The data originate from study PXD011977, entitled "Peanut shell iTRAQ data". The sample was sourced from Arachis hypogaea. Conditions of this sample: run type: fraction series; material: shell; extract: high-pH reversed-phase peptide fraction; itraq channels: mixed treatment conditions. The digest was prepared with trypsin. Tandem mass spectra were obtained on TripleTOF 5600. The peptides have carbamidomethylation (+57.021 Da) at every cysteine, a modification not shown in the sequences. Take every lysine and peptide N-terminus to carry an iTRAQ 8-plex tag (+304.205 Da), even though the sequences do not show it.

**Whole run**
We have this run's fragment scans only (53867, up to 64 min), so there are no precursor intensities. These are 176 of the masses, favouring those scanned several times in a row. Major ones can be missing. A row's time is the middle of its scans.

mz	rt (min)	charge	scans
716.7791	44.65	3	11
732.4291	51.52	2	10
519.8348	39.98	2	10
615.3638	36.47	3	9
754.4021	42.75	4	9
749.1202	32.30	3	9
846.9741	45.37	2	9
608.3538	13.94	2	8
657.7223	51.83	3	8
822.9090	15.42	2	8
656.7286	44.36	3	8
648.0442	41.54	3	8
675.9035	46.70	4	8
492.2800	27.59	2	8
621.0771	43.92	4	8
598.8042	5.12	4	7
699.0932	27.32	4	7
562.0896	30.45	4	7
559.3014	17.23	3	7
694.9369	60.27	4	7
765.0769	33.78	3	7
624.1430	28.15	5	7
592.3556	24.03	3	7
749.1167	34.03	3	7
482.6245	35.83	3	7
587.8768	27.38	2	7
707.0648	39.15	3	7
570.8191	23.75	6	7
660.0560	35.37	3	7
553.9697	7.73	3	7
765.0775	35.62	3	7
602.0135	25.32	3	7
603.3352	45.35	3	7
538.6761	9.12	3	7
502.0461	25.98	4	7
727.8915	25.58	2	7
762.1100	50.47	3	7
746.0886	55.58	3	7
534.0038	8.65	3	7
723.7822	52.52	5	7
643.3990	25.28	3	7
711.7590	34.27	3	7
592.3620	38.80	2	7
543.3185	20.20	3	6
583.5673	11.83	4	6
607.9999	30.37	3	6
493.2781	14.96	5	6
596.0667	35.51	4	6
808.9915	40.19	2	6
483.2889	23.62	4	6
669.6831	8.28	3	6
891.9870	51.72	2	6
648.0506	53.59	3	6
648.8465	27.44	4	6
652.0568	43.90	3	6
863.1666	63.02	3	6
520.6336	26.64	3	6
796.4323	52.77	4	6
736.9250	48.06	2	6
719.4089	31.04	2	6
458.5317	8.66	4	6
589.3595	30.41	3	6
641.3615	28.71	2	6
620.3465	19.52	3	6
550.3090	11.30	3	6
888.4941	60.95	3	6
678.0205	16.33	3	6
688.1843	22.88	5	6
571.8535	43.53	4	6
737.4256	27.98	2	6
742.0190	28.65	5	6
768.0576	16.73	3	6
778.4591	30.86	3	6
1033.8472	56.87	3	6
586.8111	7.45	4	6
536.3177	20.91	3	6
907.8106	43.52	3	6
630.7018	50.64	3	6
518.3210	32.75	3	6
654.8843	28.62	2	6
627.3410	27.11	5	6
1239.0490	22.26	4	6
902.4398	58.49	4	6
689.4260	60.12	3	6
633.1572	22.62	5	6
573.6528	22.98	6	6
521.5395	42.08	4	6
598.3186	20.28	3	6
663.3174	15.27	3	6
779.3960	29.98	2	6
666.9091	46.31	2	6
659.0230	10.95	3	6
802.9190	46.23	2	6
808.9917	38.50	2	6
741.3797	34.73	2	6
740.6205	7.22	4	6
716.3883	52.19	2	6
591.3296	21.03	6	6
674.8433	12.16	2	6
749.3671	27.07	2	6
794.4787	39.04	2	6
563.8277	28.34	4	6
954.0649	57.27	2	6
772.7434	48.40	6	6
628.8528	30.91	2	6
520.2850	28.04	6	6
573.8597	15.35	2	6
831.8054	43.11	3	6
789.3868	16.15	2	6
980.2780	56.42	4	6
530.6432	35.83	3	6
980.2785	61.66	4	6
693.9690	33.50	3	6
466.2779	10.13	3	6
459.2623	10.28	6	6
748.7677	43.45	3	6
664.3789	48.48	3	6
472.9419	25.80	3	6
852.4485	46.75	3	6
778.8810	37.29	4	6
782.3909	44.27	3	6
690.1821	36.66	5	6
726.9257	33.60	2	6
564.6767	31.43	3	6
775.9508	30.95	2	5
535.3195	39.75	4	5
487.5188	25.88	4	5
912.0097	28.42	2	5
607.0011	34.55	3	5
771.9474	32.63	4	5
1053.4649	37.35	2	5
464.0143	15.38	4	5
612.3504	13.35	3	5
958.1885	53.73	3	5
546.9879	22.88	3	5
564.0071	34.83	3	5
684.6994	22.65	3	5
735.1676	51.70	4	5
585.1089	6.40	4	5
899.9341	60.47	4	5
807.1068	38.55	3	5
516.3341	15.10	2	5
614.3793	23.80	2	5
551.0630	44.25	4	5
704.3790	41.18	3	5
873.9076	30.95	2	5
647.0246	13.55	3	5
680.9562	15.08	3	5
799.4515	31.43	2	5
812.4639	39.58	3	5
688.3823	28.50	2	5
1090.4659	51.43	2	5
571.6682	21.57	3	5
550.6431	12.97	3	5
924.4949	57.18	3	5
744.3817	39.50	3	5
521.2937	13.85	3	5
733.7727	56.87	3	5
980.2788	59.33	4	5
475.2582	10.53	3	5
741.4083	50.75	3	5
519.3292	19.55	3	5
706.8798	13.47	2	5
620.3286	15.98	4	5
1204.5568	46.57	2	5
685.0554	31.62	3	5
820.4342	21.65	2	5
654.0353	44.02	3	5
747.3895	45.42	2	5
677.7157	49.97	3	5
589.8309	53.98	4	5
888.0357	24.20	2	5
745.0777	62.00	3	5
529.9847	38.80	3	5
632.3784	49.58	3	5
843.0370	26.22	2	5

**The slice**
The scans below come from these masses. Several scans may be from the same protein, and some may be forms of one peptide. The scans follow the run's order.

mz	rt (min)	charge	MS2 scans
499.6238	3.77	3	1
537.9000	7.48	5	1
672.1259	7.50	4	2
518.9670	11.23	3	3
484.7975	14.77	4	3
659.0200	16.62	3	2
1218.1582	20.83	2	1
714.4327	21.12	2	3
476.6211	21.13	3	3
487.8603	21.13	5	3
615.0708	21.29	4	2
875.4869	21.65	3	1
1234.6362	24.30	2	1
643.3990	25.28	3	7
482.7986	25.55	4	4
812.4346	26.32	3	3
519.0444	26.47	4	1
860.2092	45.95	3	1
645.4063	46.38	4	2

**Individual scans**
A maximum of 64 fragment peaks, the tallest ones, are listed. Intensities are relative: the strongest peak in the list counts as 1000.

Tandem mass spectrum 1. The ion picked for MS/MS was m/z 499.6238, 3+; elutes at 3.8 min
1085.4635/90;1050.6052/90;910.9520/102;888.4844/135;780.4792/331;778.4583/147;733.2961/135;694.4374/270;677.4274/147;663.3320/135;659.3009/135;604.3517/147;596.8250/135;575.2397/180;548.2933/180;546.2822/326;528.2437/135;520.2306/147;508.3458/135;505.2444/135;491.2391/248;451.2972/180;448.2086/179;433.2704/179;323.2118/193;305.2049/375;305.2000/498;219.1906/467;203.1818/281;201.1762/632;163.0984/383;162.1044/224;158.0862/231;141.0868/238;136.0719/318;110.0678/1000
Best match: no peptide assigned

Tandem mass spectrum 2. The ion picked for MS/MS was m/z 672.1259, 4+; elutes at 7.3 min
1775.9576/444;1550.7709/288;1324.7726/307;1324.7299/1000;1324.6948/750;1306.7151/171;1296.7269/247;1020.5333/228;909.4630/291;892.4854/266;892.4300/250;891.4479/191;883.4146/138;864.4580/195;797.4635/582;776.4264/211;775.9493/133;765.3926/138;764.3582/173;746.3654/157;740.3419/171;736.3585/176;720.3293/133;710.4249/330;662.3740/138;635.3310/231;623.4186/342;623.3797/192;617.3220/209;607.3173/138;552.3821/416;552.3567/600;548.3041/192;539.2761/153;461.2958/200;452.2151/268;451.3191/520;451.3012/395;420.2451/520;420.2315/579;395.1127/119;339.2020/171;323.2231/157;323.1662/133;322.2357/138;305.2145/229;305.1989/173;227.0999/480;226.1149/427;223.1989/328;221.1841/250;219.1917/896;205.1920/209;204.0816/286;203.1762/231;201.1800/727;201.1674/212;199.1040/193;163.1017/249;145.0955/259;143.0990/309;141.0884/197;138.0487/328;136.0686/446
Best match: DQSEQKPEPQLSSATK [99%]
From: Pentacotripeptide-repeat region of PRORP domain-containing protein (Ahy_B09g100236, A0A444XX80)
Fragment matches:
- 451.32: y1+
- 552.36: y2+
- 710.42: y4+
- 797.46: y5+
- 420.25: b1+
- 548.30: b2+
- 635.33: b3+
- 764.36: b4+
- 892.43: b5+
- 1324.73: b6+
- 1775.96: b10+
- 617.32: b3-H2O+
- 746.37: b4-H2O+
- 1306.72: b6-H2O+
- 1296.73: a6+
- 339.20: internal PQL
- 452.22: internal PEPQ
- 305.21: whole tag

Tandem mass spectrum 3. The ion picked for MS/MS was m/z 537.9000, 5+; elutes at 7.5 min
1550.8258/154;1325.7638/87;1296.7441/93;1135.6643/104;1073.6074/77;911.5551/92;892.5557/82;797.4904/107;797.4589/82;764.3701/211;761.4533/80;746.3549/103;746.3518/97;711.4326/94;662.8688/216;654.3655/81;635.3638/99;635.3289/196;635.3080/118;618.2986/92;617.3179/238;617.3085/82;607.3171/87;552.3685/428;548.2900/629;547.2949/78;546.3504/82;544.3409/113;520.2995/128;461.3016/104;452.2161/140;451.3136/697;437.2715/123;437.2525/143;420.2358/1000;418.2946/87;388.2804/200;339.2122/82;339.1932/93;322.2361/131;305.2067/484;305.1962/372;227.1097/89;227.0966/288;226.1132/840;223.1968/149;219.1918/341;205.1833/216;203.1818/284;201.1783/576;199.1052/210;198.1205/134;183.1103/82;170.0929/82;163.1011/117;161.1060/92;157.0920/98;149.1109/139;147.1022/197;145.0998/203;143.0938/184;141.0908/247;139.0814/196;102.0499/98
Same neutral mass as scan 2, in a different charge state and at about the same time. Shared peaks include scan 2's b1+, b3+, b4+, y1+, y2+ and y5+.
Best match: DQSEQKPEPQLSSATK [99%]
From: Pentacotripeptide-repeat region of PRORP domain-containing protein (Ahy_B09g100236, A0A444XX80)
Fragment matches:
- 451.31: y1+
- 552.37: y2+
- 797.46: y5+
- 1135.66: y8+
- 420.24: b1+
- 548.29: b2+
- 635.33: b3+
- 764.37: b4+
- 662.87: b6++
- 1550.83: b8+
- 892.56: y6-H2O+
- 617.32: b3-H2O+
- 618.30: b3-NH3+
- 746.35: b4-H2O+
- 654.37: b6-NH3++
- 520.30: a2+
- 452.22: internal PEPQ

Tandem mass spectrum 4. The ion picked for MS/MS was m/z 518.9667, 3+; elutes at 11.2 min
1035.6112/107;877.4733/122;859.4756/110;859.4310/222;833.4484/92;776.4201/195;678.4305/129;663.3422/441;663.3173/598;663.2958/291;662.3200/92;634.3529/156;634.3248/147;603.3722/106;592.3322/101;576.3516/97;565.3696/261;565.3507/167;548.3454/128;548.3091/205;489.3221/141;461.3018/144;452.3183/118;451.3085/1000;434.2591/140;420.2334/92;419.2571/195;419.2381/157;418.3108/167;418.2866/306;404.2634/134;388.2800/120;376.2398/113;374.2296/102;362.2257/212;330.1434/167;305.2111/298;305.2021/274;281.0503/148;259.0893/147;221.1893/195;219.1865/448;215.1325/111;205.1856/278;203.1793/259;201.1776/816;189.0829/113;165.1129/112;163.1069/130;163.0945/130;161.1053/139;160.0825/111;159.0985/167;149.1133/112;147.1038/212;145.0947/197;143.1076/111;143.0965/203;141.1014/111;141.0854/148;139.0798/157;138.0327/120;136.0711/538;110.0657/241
Best match: GGEDLTLNK [90%]
From: Pentacotripeptide-repeat region of PRORP domain-containing protein (Ahy_B09g100236, A0A444XX80)
Fragment matches:
- 565.37: y2+
- 419.26: b2+
- 548.31: b3+
- 663.32: b4+
- 776.42: b5+
- 877.47: b6+
- 548.35: y2-NH3+
- 859.48: b6-H2O+

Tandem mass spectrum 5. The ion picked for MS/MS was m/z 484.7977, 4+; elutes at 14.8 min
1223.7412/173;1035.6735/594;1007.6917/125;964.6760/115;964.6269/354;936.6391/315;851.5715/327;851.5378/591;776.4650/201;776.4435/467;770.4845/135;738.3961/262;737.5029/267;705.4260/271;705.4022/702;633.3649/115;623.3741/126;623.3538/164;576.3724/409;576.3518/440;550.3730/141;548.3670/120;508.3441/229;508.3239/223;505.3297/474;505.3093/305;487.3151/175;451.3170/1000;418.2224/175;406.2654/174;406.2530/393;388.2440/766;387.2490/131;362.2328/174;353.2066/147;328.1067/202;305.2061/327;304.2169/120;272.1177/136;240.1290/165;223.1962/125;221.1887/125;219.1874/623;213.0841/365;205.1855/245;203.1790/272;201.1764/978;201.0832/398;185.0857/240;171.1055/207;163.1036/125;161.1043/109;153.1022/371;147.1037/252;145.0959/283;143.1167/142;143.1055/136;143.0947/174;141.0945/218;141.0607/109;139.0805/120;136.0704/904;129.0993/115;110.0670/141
Best match: KNIAMGYVK [98%]
From: Aminomethyltransferase (Ahy_A04g021200, A0A445DJP1)
Fragment matches:
- 451.32: y1+
- 770.48: y4+
- 737.50: b1+
- 851.57: b2+
- 964.63: b3+
- 1035.67: b4+
- 1223.74: b6+
- 936.64: a3+

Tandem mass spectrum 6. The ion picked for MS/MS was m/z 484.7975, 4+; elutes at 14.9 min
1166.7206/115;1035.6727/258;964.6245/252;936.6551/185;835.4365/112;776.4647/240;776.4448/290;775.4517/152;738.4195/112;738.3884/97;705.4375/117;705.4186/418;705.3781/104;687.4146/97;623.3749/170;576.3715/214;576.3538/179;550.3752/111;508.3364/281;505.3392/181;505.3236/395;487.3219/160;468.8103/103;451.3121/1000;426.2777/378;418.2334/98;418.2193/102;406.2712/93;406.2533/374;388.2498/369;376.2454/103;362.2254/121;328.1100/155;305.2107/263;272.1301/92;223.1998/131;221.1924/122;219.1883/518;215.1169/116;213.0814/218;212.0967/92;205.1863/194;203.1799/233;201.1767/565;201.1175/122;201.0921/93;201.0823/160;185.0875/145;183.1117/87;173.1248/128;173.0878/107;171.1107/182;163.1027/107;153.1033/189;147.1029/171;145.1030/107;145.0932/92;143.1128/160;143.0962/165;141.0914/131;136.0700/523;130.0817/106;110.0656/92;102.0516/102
Same precursor as scan 5 and at about the same time. Recurring here: scan 5's b3+, b4+ and y1+.
Best match: KNIAMGYVK [99%]
From: Aminomethyltransferase (Ahy_A04g021200, A0A445DJP1)
Fragment matches:
- 451.31: y1+
- 550.38: y2+
- 426.28: b2++
- 964.62: b3+
- 1035.67: b4+
- 1166.72: b5+
- 936.66: a3+
- 305.21: whole tag

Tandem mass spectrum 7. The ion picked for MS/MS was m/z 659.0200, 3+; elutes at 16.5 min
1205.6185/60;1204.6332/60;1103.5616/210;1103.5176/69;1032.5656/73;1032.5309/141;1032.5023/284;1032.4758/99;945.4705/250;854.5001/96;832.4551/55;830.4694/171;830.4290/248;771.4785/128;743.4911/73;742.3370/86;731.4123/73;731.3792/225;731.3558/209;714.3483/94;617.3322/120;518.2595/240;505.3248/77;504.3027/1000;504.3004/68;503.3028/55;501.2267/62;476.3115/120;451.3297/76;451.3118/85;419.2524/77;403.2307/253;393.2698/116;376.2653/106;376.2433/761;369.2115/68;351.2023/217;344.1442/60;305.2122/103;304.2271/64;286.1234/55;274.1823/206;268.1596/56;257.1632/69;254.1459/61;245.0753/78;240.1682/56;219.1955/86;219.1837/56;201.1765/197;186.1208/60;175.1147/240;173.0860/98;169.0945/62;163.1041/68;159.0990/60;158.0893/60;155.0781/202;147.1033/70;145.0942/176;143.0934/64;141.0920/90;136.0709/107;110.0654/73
Best match: AQPGLTASDVNVDEVR [99%]
From: Rieske domain-containing protein (Ahy_B05g078821, A0A444Z865)
Fragment matches:
- 274.18: y2+
- 403.23: y3+
- 518.26: y4+
- 617.33: y5+
- 731.38: y6+
- 830.43: y7+
- 945.47: y8+
- 1032.50: y9+
- 1103.52: y10+
- 376.24: b1+
- 504.30: b2+
- 771.48: b5+
- 158.09: y1-NH3+
- 257.16: y2-NH3+
- 501.23: y4-NH3+
- 714.35: y6-NH3+
- 854.50: b6-H2O+
- 476.31: a2+
- 245.08: internal DE
- 344.14: internal VDE
- 369.21: internal PGLT
- 305.21: whole tag

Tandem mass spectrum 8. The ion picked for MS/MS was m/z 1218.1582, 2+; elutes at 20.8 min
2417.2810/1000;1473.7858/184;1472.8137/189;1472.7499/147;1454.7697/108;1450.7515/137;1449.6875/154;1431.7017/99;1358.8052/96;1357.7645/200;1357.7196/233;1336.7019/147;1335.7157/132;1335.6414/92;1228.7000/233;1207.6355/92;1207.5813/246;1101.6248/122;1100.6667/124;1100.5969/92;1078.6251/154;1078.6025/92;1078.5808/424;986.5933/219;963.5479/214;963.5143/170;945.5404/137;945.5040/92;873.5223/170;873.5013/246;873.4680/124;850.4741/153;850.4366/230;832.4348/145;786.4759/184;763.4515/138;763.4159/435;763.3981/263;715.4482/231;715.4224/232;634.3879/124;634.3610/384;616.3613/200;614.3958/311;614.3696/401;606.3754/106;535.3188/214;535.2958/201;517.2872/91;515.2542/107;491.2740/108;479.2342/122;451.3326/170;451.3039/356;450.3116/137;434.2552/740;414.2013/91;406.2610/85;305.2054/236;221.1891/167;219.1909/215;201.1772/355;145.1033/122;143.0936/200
Best match: ETVESIDEQNLSATYK [99%]
From: Bet v I/Major latex protein domain-containing protein (Ahy_B08g090263, A0A444XZU4)
Fragment matches:
- 614.37: y2+
- 715.42: y3+
- 786.48: y4+
- 873.50: y5+
- 986.59: y6+
- 1100.60: y7+
- 1228.70: y8+
- 1357.72: y9+
- 1472.75: y10+
- 434.26: b1+
- 535.30: b2+
- 634.36: b3+
- 763.42: b4+
- 850.44: b5+
- 963.51: b6+
- 1207.58: b8+
- 1335.64: b9+
- 1449.69: b10+
- 1454.77: y10-H2O+
- 517.29: b2-H2O+
- 616.36: b3-H2O+
- 832.43: b5-H2O+
- 945.50: b6-H2O+
- 1431.70: b10-H2O+
- 406.26: a1+
- 606.38: a3+

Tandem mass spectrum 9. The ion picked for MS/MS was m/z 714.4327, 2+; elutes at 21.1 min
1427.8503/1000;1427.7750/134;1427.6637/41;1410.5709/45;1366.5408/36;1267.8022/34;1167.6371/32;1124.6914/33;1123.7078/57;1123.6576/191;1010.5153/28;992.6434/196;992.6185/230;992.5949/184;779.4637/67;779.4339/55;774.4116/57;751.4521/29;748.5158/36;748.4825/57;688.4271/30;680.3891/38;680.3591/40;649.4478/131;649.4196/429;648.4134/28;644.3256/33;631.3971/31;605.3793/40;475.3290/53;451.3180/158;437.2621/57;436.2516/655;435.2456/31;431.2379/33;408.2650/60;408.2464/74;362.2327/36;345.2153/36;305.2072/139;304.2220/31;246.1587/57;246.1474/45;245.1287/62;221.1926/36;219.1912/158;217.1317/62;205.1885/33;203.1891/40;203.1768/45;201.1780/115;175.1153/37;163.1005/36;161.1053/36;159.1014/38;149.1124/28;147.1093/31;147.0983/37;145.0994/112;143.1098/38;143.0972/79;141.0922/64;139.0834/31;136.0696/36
Best match: MPFVPTK [80%]
From: Aminomethyltransferase (Ahy_A04g021200, A0A445DJP1), if the peptide is right
Fragment matches:
- 451.32: y1+
- 649.42: y3+
- 748.48: y4+
- 992.62: y6+
- 436.25: b1+
- 779.43: b4+
- 631.40: y3-H2O+
- 408.27: a1+
- 1427.85: p+

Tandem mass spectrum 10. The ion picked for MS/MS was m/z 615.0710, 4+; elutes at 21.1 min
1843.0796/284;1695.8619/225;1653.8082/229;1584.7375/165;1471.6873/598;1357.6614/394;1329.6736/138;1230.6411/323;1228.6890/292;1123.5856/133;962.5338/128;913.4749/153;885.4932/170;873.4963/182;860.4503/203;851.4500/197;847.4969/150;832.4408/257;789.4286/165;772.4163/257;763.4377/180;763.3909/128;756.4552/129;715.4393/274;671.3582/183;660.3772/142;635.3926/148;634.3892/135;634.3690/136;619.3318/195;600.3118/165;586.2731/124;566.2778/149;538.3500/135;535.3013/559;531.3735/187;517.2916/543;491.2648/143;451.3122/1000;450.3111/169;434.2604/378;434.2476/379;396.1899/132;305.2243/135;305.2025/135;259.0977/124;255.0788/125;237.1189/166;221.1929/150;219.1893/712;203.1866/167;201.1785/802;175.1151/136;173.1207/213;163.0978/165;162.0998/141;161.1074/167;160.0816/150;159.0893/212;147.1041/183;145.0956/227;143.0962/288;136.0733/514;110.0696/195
Compared with scan 8, this peptide measures about 21.95 Da heavier. The peaks in common include that scan's b1+, b2+, b3+, y3+, y5+ and y8+.
Best match: ETVESIDEQNLSATYK, carrying a sodium ion in place of a proton (+21.982 Da) at an undetermined site [90%]
From: Bet v I/Major latex protein domain-containing protein (Ahy_B08g090263, A0A444XZU4)
Fragment matches:
- 451.31: y1+
- 715.44: y3+
- 873.50: y5+
- 1228.69: y8+
- 434.26: b1+
- 535.30: b2+
- 634.37: b3+
- 1357.66: b9+
- 1471.69: b10+
- 1584.74: b11+
- 517.29: b2-H2O+
- 832.44: b5-H2O+
- 1653.81: b12-H2O+
- 136.07: imm(Y)

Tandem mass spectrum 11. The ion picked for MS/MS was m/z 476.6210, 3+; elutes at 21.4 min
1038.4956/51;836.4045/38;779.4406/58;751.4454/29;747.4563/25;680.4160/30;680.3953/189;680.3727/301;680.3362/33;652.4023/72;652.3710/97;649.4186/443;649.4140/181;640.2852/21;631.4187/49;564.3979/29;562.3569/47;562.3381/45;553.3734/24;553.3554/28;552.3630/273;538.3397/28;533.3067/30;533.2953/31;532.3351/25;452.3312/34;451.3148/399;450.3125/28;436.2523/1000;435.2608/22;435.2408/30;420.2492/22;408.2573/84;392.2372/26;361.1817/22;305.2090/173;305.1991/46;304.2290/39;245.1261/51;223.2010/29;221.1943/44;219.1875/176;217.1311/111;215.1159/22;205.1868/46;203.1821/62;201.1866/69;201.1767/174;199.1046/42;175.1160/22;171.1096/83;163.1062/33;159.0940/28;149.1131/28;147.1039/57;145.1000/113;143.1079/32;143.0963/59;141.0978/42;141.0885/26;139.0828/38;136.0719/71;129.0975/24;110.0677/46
Best match: MPFVPTK [99%]
From: Aminomethyltransferase (Ahy_A04g021200, A0A445DJP1)
Fragment matches:
- 451.31: y1+
- 552.36: y2+
- 649.42: y3+
- 436.25: b1+
- 533.31: b2+
- 680.37: b3+
- 779.44: b4+
- 408.26: a1+
- 652.37: a3+
- 751.45: a4+
- 217.13: internal PF-CO
- 245.13: internal PF

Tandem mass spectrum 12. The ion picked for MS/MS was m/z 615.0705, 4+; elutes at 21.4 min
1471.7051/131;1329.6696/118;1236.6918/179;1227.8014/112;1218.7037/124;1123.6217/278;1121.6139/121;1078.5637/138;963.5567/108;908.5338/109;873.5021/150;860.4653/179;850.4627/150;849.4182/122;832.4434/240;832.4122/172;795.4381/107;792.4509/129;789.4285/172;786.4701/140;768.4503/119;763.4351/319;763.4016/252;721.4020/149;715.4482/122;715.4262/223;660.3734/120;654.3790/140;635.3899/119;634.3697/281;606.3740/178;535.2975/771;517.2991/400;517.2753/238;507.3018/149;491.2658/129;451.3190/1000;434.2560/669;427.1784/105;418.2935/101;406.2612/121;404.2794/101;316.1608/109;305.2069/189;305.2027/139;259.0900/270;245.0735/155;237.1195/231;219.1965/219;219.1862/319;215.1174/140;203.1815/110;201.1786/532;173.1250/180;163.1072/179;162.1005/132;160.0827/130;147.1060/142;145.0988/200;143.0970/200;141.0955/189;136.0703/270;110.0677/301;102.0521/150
Same precursor as scan 10 and at about the same time. The peaks in common include that scan's b1+, b2+, b3+, b10+, y1+, y3+ and y5+.
Best match: ETVESIDEQNLSATYK + a sodium ion in place of a proton (+21.982 Da) (site open) [90%]
From: Bet v I/Major latex protein domain-containing protein (Ahy_B08g090263, A0A444XZU4)
Fragment matches:
- 451.32: y1+
- 715.43: y3+
- 786.47: y4+
- 873.50: y5+
- 434.26: b1+
- 535.30: b2+
- 634.37: b3+
- 763.40: b4+
- 850.46: b5+
- 1078.56: b7+
- 1471.71: b10+
- 768.45: y4-H2O+
- 517.30: b2-H2O+
- 832.44: b5-H2O+
- 406.26: a1+
- 507.30: a2+
- 606.37: a3+

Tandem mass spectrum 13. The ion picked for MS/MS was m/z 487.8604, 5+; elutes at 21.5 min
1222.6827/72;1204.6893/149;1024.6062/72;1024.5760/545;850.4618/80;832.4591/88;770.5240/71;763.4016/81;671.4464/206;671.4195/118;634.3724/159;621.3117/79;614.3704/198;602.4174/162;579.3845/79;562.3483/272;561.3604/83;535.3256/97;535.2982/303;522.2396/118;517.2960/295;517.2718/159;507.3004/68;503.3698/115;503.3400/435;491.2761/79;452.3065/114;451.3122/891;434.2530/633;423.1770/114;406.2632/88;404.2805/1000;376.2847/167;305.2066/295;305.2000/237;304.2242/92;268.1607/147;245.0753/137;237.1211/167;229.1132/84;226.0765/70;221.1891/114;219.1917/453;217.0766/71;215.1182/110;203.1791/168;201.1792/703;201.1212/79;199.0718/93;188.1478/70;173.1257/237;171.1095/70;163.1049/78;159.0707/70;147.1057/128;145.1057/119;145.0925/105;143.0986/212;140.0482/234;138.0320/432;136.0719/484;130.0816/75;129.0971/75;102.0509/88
Same neutral mass as scan 8, at another charge. The peaks in common include scan 8's b1+, b2+, b3+, b4+ and y2+.
Best match: ETVESIDEQNLSATYK [90%]
From: Bet v I/Major latex protein domain-containing protein (Ahy_B08g090263, A0A444XZU4)
Fragment matches:
- 451.31: y1+
- 614.37: y2+
- 434.25: b1+
- 535.30: b2+
- 634.37: b3+
- 763.40: b4+
- 850.46: b5+
- 517.30: b2-H2O+
- 406.26: a1+
- 507.30: a2+
- 136.07: imm(Y)

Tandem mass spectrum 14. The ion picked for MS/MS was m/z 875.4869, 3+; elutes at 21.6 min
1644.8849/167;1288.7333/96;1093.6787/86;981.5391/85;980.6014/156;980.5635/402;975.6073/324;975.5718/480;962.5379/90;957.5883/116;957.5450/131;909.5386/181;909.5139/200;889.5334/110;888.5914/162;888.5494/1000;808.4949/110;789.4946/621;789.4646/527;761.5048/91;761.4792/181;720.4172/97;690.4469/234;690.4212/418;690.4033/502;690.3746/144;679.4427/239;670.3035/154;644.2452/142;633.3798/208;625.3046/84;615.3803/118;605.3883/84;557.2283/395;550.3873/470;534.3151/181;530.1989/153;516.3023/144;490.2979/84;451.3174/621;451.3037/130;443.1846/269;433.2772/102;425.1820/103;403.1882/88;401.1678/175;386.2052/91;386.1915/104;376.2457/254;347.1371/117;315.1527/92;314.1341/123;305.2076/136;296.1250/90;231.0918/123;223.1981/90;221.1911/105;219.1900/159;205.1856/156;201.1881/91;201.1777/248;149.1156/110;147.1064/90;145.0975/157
Best match: AGTVGVVSPTDENIATEEVK [99%]
From: a variant or close relative of Pentacotripeptide-repeat region of PRORP domain-containing protein (Ahy_B09g100236, A0A444XX80)
Fragment matches:
- 451.32: y1+
- 550.39: y2+
- 679.44: y3+
- 909.51: y5+
- 980.56: y6+
- 376.25: b1+
- 433.28: b2+
- 534.32: b3+
- 633.38: b4+
- 690.40: b5+
- 789.46: b6+
- 888.55: b7+
- 975.57: b8+
- 1644.88: b14+
- 962.54: y6-H2O+
- 516.30: b3-H2O+
- 615.38: b4-H2O+
- 605.39: a4+
- 761.48: a6+
- 296.13: internal PTD-H2O
- 314.13: internal PTD
- 401.17: internal SPTD
- 670.30: internal PTDENI

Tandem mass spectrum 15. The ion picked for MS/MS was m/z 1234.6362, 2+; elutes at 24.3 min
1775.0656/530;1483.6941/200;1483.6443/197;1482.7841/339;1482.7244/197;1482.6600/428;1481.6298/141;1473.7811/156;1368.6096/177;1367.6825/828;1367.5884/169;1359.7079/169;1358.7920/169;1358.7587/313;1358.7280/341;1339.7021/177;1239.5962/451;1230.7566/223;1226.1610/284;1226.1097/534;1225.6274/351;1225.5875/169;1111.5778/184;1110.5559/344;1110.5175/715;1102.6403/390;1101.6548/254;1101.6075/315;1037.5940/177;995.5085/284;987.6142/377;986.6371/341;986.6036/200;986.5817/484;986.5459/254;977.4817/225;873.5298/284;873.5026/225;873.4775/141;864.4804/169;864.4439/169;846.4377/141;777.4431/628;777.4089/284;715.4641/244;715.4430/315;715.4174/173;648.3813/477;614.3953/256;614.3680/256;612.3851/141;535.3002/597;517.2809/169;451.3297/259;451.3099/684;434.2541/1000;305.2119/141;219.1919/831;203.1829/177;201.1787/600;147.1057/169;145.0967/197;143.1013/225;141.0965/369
Best match: ETIESMDEQN[Deamidated]LSATYK [98%]
From: a variant or close relative of Bet v I/Major latex protein domain-containing protein (Ahy_B08g090263, A0A444XZU4)
Fragment matches:
- 451.31: y1+
- 715.42: y3+
- 873.50: y5+
- 986.58: y6+
- 1101.61: y7+
- 1358.73: y9+
- 434.25: b1+
- 535.30: b2+
- 648.38: b3+
- 777.44: b4+
- 995.51: b6+
- 1110.52: b7+
- 1239.60: b8+
- 1482.66: b10+
- 846.44: b5-H2O+
- 977.48: b6-H2O+
- 1225.63: p-H2O++
- 1226.11: p-NH3++
- 305.21: whole tag

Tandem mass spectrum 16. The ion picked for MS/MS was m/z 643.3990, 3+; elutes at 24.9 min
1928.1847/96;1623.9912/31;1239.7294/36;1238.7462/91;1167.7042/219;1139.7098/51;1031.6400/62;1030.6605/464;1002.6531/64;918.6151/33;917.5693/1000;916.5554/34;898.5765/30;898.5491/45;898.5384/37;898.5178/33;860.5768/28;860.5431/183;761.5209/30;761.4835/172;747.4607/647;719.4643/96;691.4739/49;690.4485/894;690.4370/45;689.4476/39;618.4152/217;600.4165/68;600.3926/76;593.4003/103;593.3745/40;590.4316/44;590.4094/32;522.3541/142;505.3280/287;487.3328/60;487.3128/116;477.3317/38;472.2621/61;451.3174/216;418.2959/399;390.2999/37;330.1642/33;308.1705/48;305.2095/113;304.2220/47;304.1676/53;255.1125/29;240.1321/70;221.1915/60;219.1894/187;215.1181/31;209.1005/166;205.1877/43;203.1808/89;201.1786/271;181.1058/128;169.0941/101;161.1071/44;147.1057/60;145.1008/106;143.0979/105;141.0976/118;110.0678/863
Best match: LSIEIGIHAPAAK [99%]
From: Bet v I/Major latex protein domain-containing protein (Ahy_B08g090263, A0A444XZU4)
Fragment matches:
- 451.32: y1+
- 522.35: y2+
- 593.40: y3+
- 690.45: y4+
- 761.48: y5+
- 898.54: y6+
- 418.30: b1+
- 505.33: b2+
- 618.42: b3+
- 747.46: b4+
- 860.54: b5+
- 917.57: b6+
- 1030.66: b7+
- 1167.70: b8+
- 1238.75: b9+
- 487.31: b2-H2O+
- 600.39: b3-H2O+
- 390.30: a1+
- 477.33: a2+
- 590.41: a3+
- 719.46: a4+
- 1002.65: a7+
- 1139.71: a8+
- 1928.18: p+
- 308.17: internal GIH

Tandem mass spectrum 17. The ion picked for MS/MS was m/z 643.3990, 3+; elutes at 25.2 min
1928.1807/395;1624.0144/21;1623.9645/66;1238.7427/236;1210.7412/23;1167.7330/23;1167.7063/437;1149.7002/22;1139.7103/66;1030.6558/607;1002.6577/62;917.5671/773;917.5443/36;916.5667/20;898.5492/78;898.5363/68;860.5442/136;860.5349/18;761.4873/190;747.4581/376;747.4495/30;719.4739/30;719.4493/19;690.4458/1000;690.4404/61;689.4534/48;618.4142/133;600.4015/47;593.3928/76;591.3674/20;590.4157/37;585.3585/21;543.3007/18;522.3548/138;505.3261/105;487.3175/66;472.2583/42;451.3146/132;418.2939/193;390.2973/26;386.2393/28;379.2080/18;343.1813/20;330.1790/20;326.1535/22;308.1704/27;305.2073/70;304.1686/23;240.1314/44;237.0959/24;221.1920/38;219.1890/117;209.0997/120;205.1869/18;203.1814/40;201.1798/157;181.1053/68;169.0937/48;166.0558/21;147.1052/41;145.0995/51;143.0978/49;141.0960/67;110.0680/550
The same precursor as scan 16 and at about the same time. Shared peaks include scan 16's b8+, b9+, y1+, y2+, y3+, y4+, y5+ and y6+.
Best match: LSIEIGIHAPAAK [99%]
From: Bet v I/Major latex protein domain-containing protein (Ahy_B08g090263, A0A444XZU4)
Fragment matches:
- 451.31: y1+
- 522.35: y2+
- 593.39: y3+
- 690.45: y4+
- 761.49: y5+
- 898.54: y6+
- 591.37: y9++
- 418.29: b1+
- 505.33: b2+
- 618.41: b3+
- 747.46: b4+
- 860.53: b5+
- 917.57: b6+
- 1030.66: b7+
- 1167.71: b8+
- 1238.74: b9+
- 747.45: y12-NH3++
- 487.32: b2-H2O+
- 600.40: b3-H2O+
- 1149.70: b8-H2O+
- 390.30: a1+
- 590.42: a3+
- 1002.66: a7+
- 1139.71: a8+
- 1210.74: a9+
- 1928.18: p+
- 308.17: internal GIH
- 379.21: internal GIHA

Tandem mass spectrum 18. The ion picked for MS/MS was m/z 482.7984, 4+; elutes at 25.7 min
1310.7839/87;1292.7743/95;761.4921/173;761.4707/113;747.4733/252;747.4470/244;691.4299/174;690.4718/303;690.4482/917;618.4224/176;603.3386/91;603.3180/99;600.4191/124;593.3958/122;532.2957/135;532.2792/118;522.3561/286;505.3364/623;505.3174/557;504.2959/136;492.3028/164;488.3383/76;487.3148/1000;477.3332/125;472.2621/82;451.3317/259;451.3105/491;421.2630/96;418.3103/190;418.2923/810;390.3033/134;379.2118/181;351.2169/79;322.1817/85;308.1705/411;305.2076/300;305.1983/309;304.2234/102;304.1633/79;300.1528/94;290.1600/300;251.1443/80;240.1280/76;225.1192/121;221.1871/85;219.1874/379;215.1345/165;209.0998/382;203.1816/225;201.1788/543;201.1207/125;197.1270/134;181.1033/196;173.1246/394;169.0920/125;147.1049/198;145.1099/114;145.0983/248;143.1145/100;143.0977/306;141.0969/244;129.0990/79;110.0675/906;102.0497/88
Same neutral mass as scan 16, in a different charge state. Shared peaks include that scan's b2+, b3+, b4+, y1+, y2+, y3+, y4+ and y5+.
Best match: LSIEIGIHAPAAK [99%]
From: Bet v I/Major latex protein domain-containing protein (Ahy_B08g090263, A0A444XZU4)
Fragment matches:
- 451.31: y1+
- 522.36: y2+
- 593.40: y3+
- 690.45: y4+
- 761.49: y5+
- 1310.78: y10+
- 504.30: y12+++
- 418.29: b1+
- 505.34: b2+
- 618.42: b3+
- 747.45: b4+
- 1292.77: y10-H2O+
- 487.31: b2-H2O+
- 390.30: a1+
- 477.33: a2+
- 308.17: internal GIH
- 379.21: internal GIHA

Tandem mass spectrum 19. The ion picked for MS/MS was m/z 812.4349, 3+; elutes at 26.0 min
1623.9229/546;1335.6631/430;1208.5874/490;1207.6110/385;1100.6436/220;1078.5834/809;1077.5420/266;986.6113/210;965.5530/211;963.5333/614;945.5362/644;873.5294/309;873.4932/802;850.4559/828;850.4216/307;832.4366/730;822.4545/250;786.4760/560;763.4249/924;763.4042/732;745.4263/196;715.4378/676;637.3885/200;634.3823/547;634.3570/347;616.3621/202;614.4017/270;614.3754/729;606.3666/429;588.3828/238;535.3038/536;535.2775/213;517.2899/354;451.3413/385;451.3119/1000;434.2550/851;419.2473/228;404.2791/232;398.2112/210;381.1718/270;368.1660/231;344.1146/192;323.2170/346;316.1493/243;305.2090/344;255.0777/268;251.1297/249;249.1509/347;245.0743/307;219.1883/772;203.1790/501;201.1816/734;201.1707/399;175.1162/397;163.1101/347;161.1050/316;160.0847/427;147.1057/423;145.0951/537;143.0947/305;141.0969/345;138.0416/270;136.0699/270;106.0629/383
The same neutral mass as scan 13, in a different charge state, but 4 min later. The peaks in common include scan 13's b1+, b2+, b3+, b4+, b5+, y1+ and y2+.
Best match: ETVESIDEQNLSATYK [99%]
From: Bet v I/Major latex protein domain-containing protein (Ahy_B08g090263, A0A444XZU4)
Fragment matches:
- 451.31: y1+
- 614.38: y2+
- 715.44: y3+
- 786.48: y4+
- 873.49: y5+
- 1100.64: y7+
- 434.26: b1+
- 535.30: b2+
- 634.38: b3+
- 763.40: b4+
- 850.46: b5+
- 963.53: b6+
- 1207.61: b8+
- 1335.66: b9+
- 517.29: b2-H2O+
- 616.36: b3-H2O+
- 832.44: b5-H2O+
- 945.54: b6-H2O+
- 606.37: a3+
- 822.45: a5+
- 316.15: internal VES

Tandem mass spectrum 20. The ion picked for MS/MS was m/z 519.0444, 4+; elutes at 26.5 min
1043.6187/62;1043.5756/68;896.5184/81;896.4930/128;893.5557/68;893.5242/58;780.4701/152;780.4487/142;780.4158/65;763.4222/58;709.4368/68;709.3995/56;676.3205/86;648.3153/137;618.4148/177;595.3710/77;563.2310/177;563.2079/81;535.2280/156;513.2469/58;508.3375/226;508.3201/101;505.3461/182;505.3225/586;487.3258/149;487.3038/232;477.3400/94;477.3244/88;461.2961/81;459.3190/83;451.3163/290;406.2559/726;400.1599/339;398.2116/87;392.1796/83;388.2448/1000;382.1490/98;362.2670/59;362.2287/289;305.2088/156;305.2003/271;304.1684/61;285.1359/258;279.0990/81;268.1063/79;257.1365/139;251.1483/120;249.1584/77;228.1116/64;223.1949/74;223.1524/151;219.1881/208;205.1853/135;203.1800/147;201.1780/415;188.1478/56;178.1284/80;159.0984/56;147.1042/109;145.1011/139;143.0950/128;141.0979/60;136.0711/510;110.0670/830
Best match: TVLYDFHIANSGK [99%]
From: Aminomethyltransferase (Ahy_A04g021200, A0A445DJP1)
Fragment matches:
- 451.32: y1+
- 508.34: y2+
- 595.37: y3+
- 780.45: y5+
- 893.52: y6+
- 406.26: b1+
- 505.32: b2+
- 618.41: b3+
- 896.49: b5+
- 1043.58: b6+
- 763.42: y5-NH3+
- 487.33: b2-H2O+
- 477.34: a2+
- 392.18: internal LYD
- 400.16: internal DFH
- 513.25: internal DFHI
- 305.21: whole tag

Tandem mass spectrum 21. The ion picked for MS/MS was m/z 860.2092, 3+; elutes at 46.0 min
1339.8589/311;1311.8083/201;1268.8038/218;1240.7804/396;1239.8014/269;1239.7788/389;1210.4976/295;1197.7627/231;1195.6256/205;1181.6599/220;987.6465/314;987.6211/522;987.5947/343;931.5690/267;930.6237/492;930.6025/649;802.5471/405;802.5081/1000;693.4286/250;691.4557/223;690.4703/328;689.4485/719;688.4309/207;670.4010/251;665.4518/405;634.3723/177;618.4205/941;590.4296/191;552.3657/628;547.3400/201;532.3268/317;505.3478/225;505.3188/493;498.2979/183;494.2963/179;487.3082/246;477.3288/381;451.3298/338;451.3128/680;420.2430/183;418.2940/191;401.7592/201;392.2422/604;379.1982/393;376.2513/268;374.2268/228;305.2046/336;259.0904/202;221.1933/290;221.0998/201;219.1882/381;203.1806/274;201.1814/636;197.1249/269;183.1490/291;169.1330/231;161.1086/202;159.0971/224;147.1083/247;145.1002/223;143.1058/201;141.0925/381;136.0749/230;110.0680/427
Best match: SLLALQGPLAAPVLQHLTK [99%]
From: Aminomethyltransferase (Ahy_A04g021200, A0A445DJP1)
Fragment matches:
- 451.31: y1+
- 552.37: y2+
- 665.45: y3+
- 802.51: y4+
- 401.76: y4++
- 1239.78: y8+
- 392.24: b1+
- 505.32: b2+
- 618.42: b3+
- 689.45: b4+
- 802.55: b5+
- 930.60: b6+
- 987.62: b7+
- 1197.76: b9+
- 1268.80: b10+
- 477.33: a2+
- 590.43: a3+
- 1240.78: y8+ M+1

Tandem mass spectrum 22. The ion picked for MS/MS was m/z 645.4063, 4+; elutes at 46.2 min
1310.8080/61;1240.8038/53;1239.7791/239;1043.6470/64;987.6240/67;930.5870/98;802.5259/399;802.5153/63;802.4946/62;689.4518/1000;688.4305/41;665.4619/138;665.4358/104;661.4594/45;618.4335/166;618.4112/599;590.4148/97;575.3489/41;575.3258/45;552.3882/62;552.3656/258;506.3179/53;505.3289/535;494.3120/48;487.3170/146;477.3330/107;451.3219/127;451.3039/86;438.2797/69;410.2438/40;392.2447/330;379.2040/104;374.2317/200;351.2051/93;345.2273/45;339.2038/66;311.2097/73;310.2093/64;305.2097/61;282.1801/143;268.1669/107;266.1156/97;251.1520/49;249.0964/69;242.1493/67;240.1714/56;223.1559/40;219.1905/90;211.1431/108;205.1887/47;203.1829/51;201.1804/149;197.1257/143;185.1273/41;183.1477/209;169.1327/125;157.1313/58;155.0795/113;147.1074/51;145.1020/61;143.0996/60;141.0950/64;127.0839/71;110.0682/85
The same neutral mass as scan 21, at another charge and at about the same time. Recurring here: that scan's b4+, b6+, b7+, y1+, y2+, y3+, y4+ and y8+.
Best match: SLLALQGPLAAPVLQHLTK [99%]
From: Aminomethyltransferase (Ahy_A04g021200, A0A445DJP1)
Fragment matches:
- 451.32: y1+
- 552.37: y2+
- 665.46: y3+
- 802.52: y4+
- 1043.65: y6+
- 1239.78: y8+
- 1310.81: y9+
- 392.24: b1+
- 505.33: b2+
- 618.41: b3+
- 689.45: b4+
- 802.53: b5+
- 930.59: b6+
- 987.62: b7+
- 487.32: b2-H2O+
- 477.33: a2+
- 590.41: a3+
- 661.46: a4+
- 183.15: internal PL-CO
- 185.13: internal LA
- 211.14: internal PL
- 223.16: internal HL-CO
- 242.15: internal LQ
- 251.15: internal HL
- 268.17: internal GPL
- 282.18: internal PLA
- 339.20: internal GPLA
- 575.33: internal PVLQH

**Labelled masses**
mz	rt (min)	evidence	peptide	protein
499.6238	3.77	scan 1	unlabelled	-
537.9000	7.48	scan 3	DQSEQKPEPQLSSATK	Pentacotripeptide-repeat region of PRORP domain-containing protein (A0A444XX80)
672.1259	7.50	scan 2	DQSEQKPEPQLSSATK	Pentacotripeptide-repeat region of PRORP domain-containing protein (A0A444XX80)
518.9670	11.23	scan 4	GGEDLTLNK	Pentacotripeptide-repeat region of PRORP domain-containing protein (A0A444XX80)
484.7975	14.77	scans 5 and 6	KNIAMGYVK	Aminomethyltransferase (A0A445DJP1)
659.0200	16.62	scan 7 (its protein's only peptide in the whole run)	AQPGLTASDVNVDEVR	Rieske domain-containing protein (A0A444Z865) (rests on one peptide)
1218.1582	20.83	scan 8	ETVESIDEQNLSATYK	Bet v I/Major latex protein domain-containing protein (A0A444XZU4)
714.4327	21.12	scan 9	MPFVPTK (uncertain)	Aminomethyltransferase (A0A445DJP1), if the peptide is right
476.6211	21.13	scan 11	MPFVPTK	Aminomethyltransferase (A0A445DJP1)
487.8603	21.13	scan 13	ETVESIDEQNLSATYK	Bet v I/Major latex protein domain-containing protein (A0A444XZU4)
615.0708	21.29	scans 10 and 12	ETVESIDEQNLSATYK with a sodium ion in place of a proton (+21.982 Da) (unlocalised)	Bet v I/Major latex protein domain-containing protein (A0A444XZU4)
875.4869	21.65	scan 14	AGTVGVVSPTDENIATEEVK	a variant or close relative of Pentacotripeptide-repeat region of PRORP domain-containing protein (A0A444XX80)
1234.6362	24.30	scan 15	ETIESMDEQN[Deamidated]LSATYK	a variant or close relative of Bet v I/Major latex protein domain-containing protein (A0A444XZU4)
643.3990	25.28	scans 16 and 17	LSIEIGIHAPAAK	Bet v I/Major latex protein domain-containing protein (A0A444XZU4)
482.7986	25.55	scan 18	LSIEIGIHAPAAK	Bet v I/Major latex protein domain-containing protein (A0A444XZU4)
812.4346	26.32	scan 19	ETVESIDEQNLSATYK	Bet v I/Major latex protein domain-containing protein (A0A444XZU4)
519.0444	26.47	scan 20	TVLYDFHIANSGK	Aminomethyltransferase (A0A445DJP1)
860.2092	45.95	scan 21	SLLALQGPLAAPVLQHLTK	Aminomethyltransferase (A0A445DJP1)
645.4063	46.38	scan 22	SLLALQGPLAAPVLQHLTK	Aminomethyltransferase (A0A445DJP1)

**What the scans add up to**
- Scans 2, 3, 4 and 14: 3 peptides of Pentacotripeptide-repeat region of PRORP domain-containing protein (Ahy_B09g100236, A0A444XX80) or of its close relatives.
- Scans 5, 6, 11, 20, 21 and 22: 4 peptides of Aminomethyltransferase (Ahy_A04g021200, A0A445DJP1). These scans cover residues 38-50, 181-199, 362-370 and 396-402 of its 407 residues. Scan 9 may belong here too.
- Scans 8, 10, 12, 13, 15, 16, 17, 18 and 19: 3 peptides of Bet v I/Major latex protein domain-containing protein (Ahy_B08g090263, A0A444XZU4) or of its close relatives.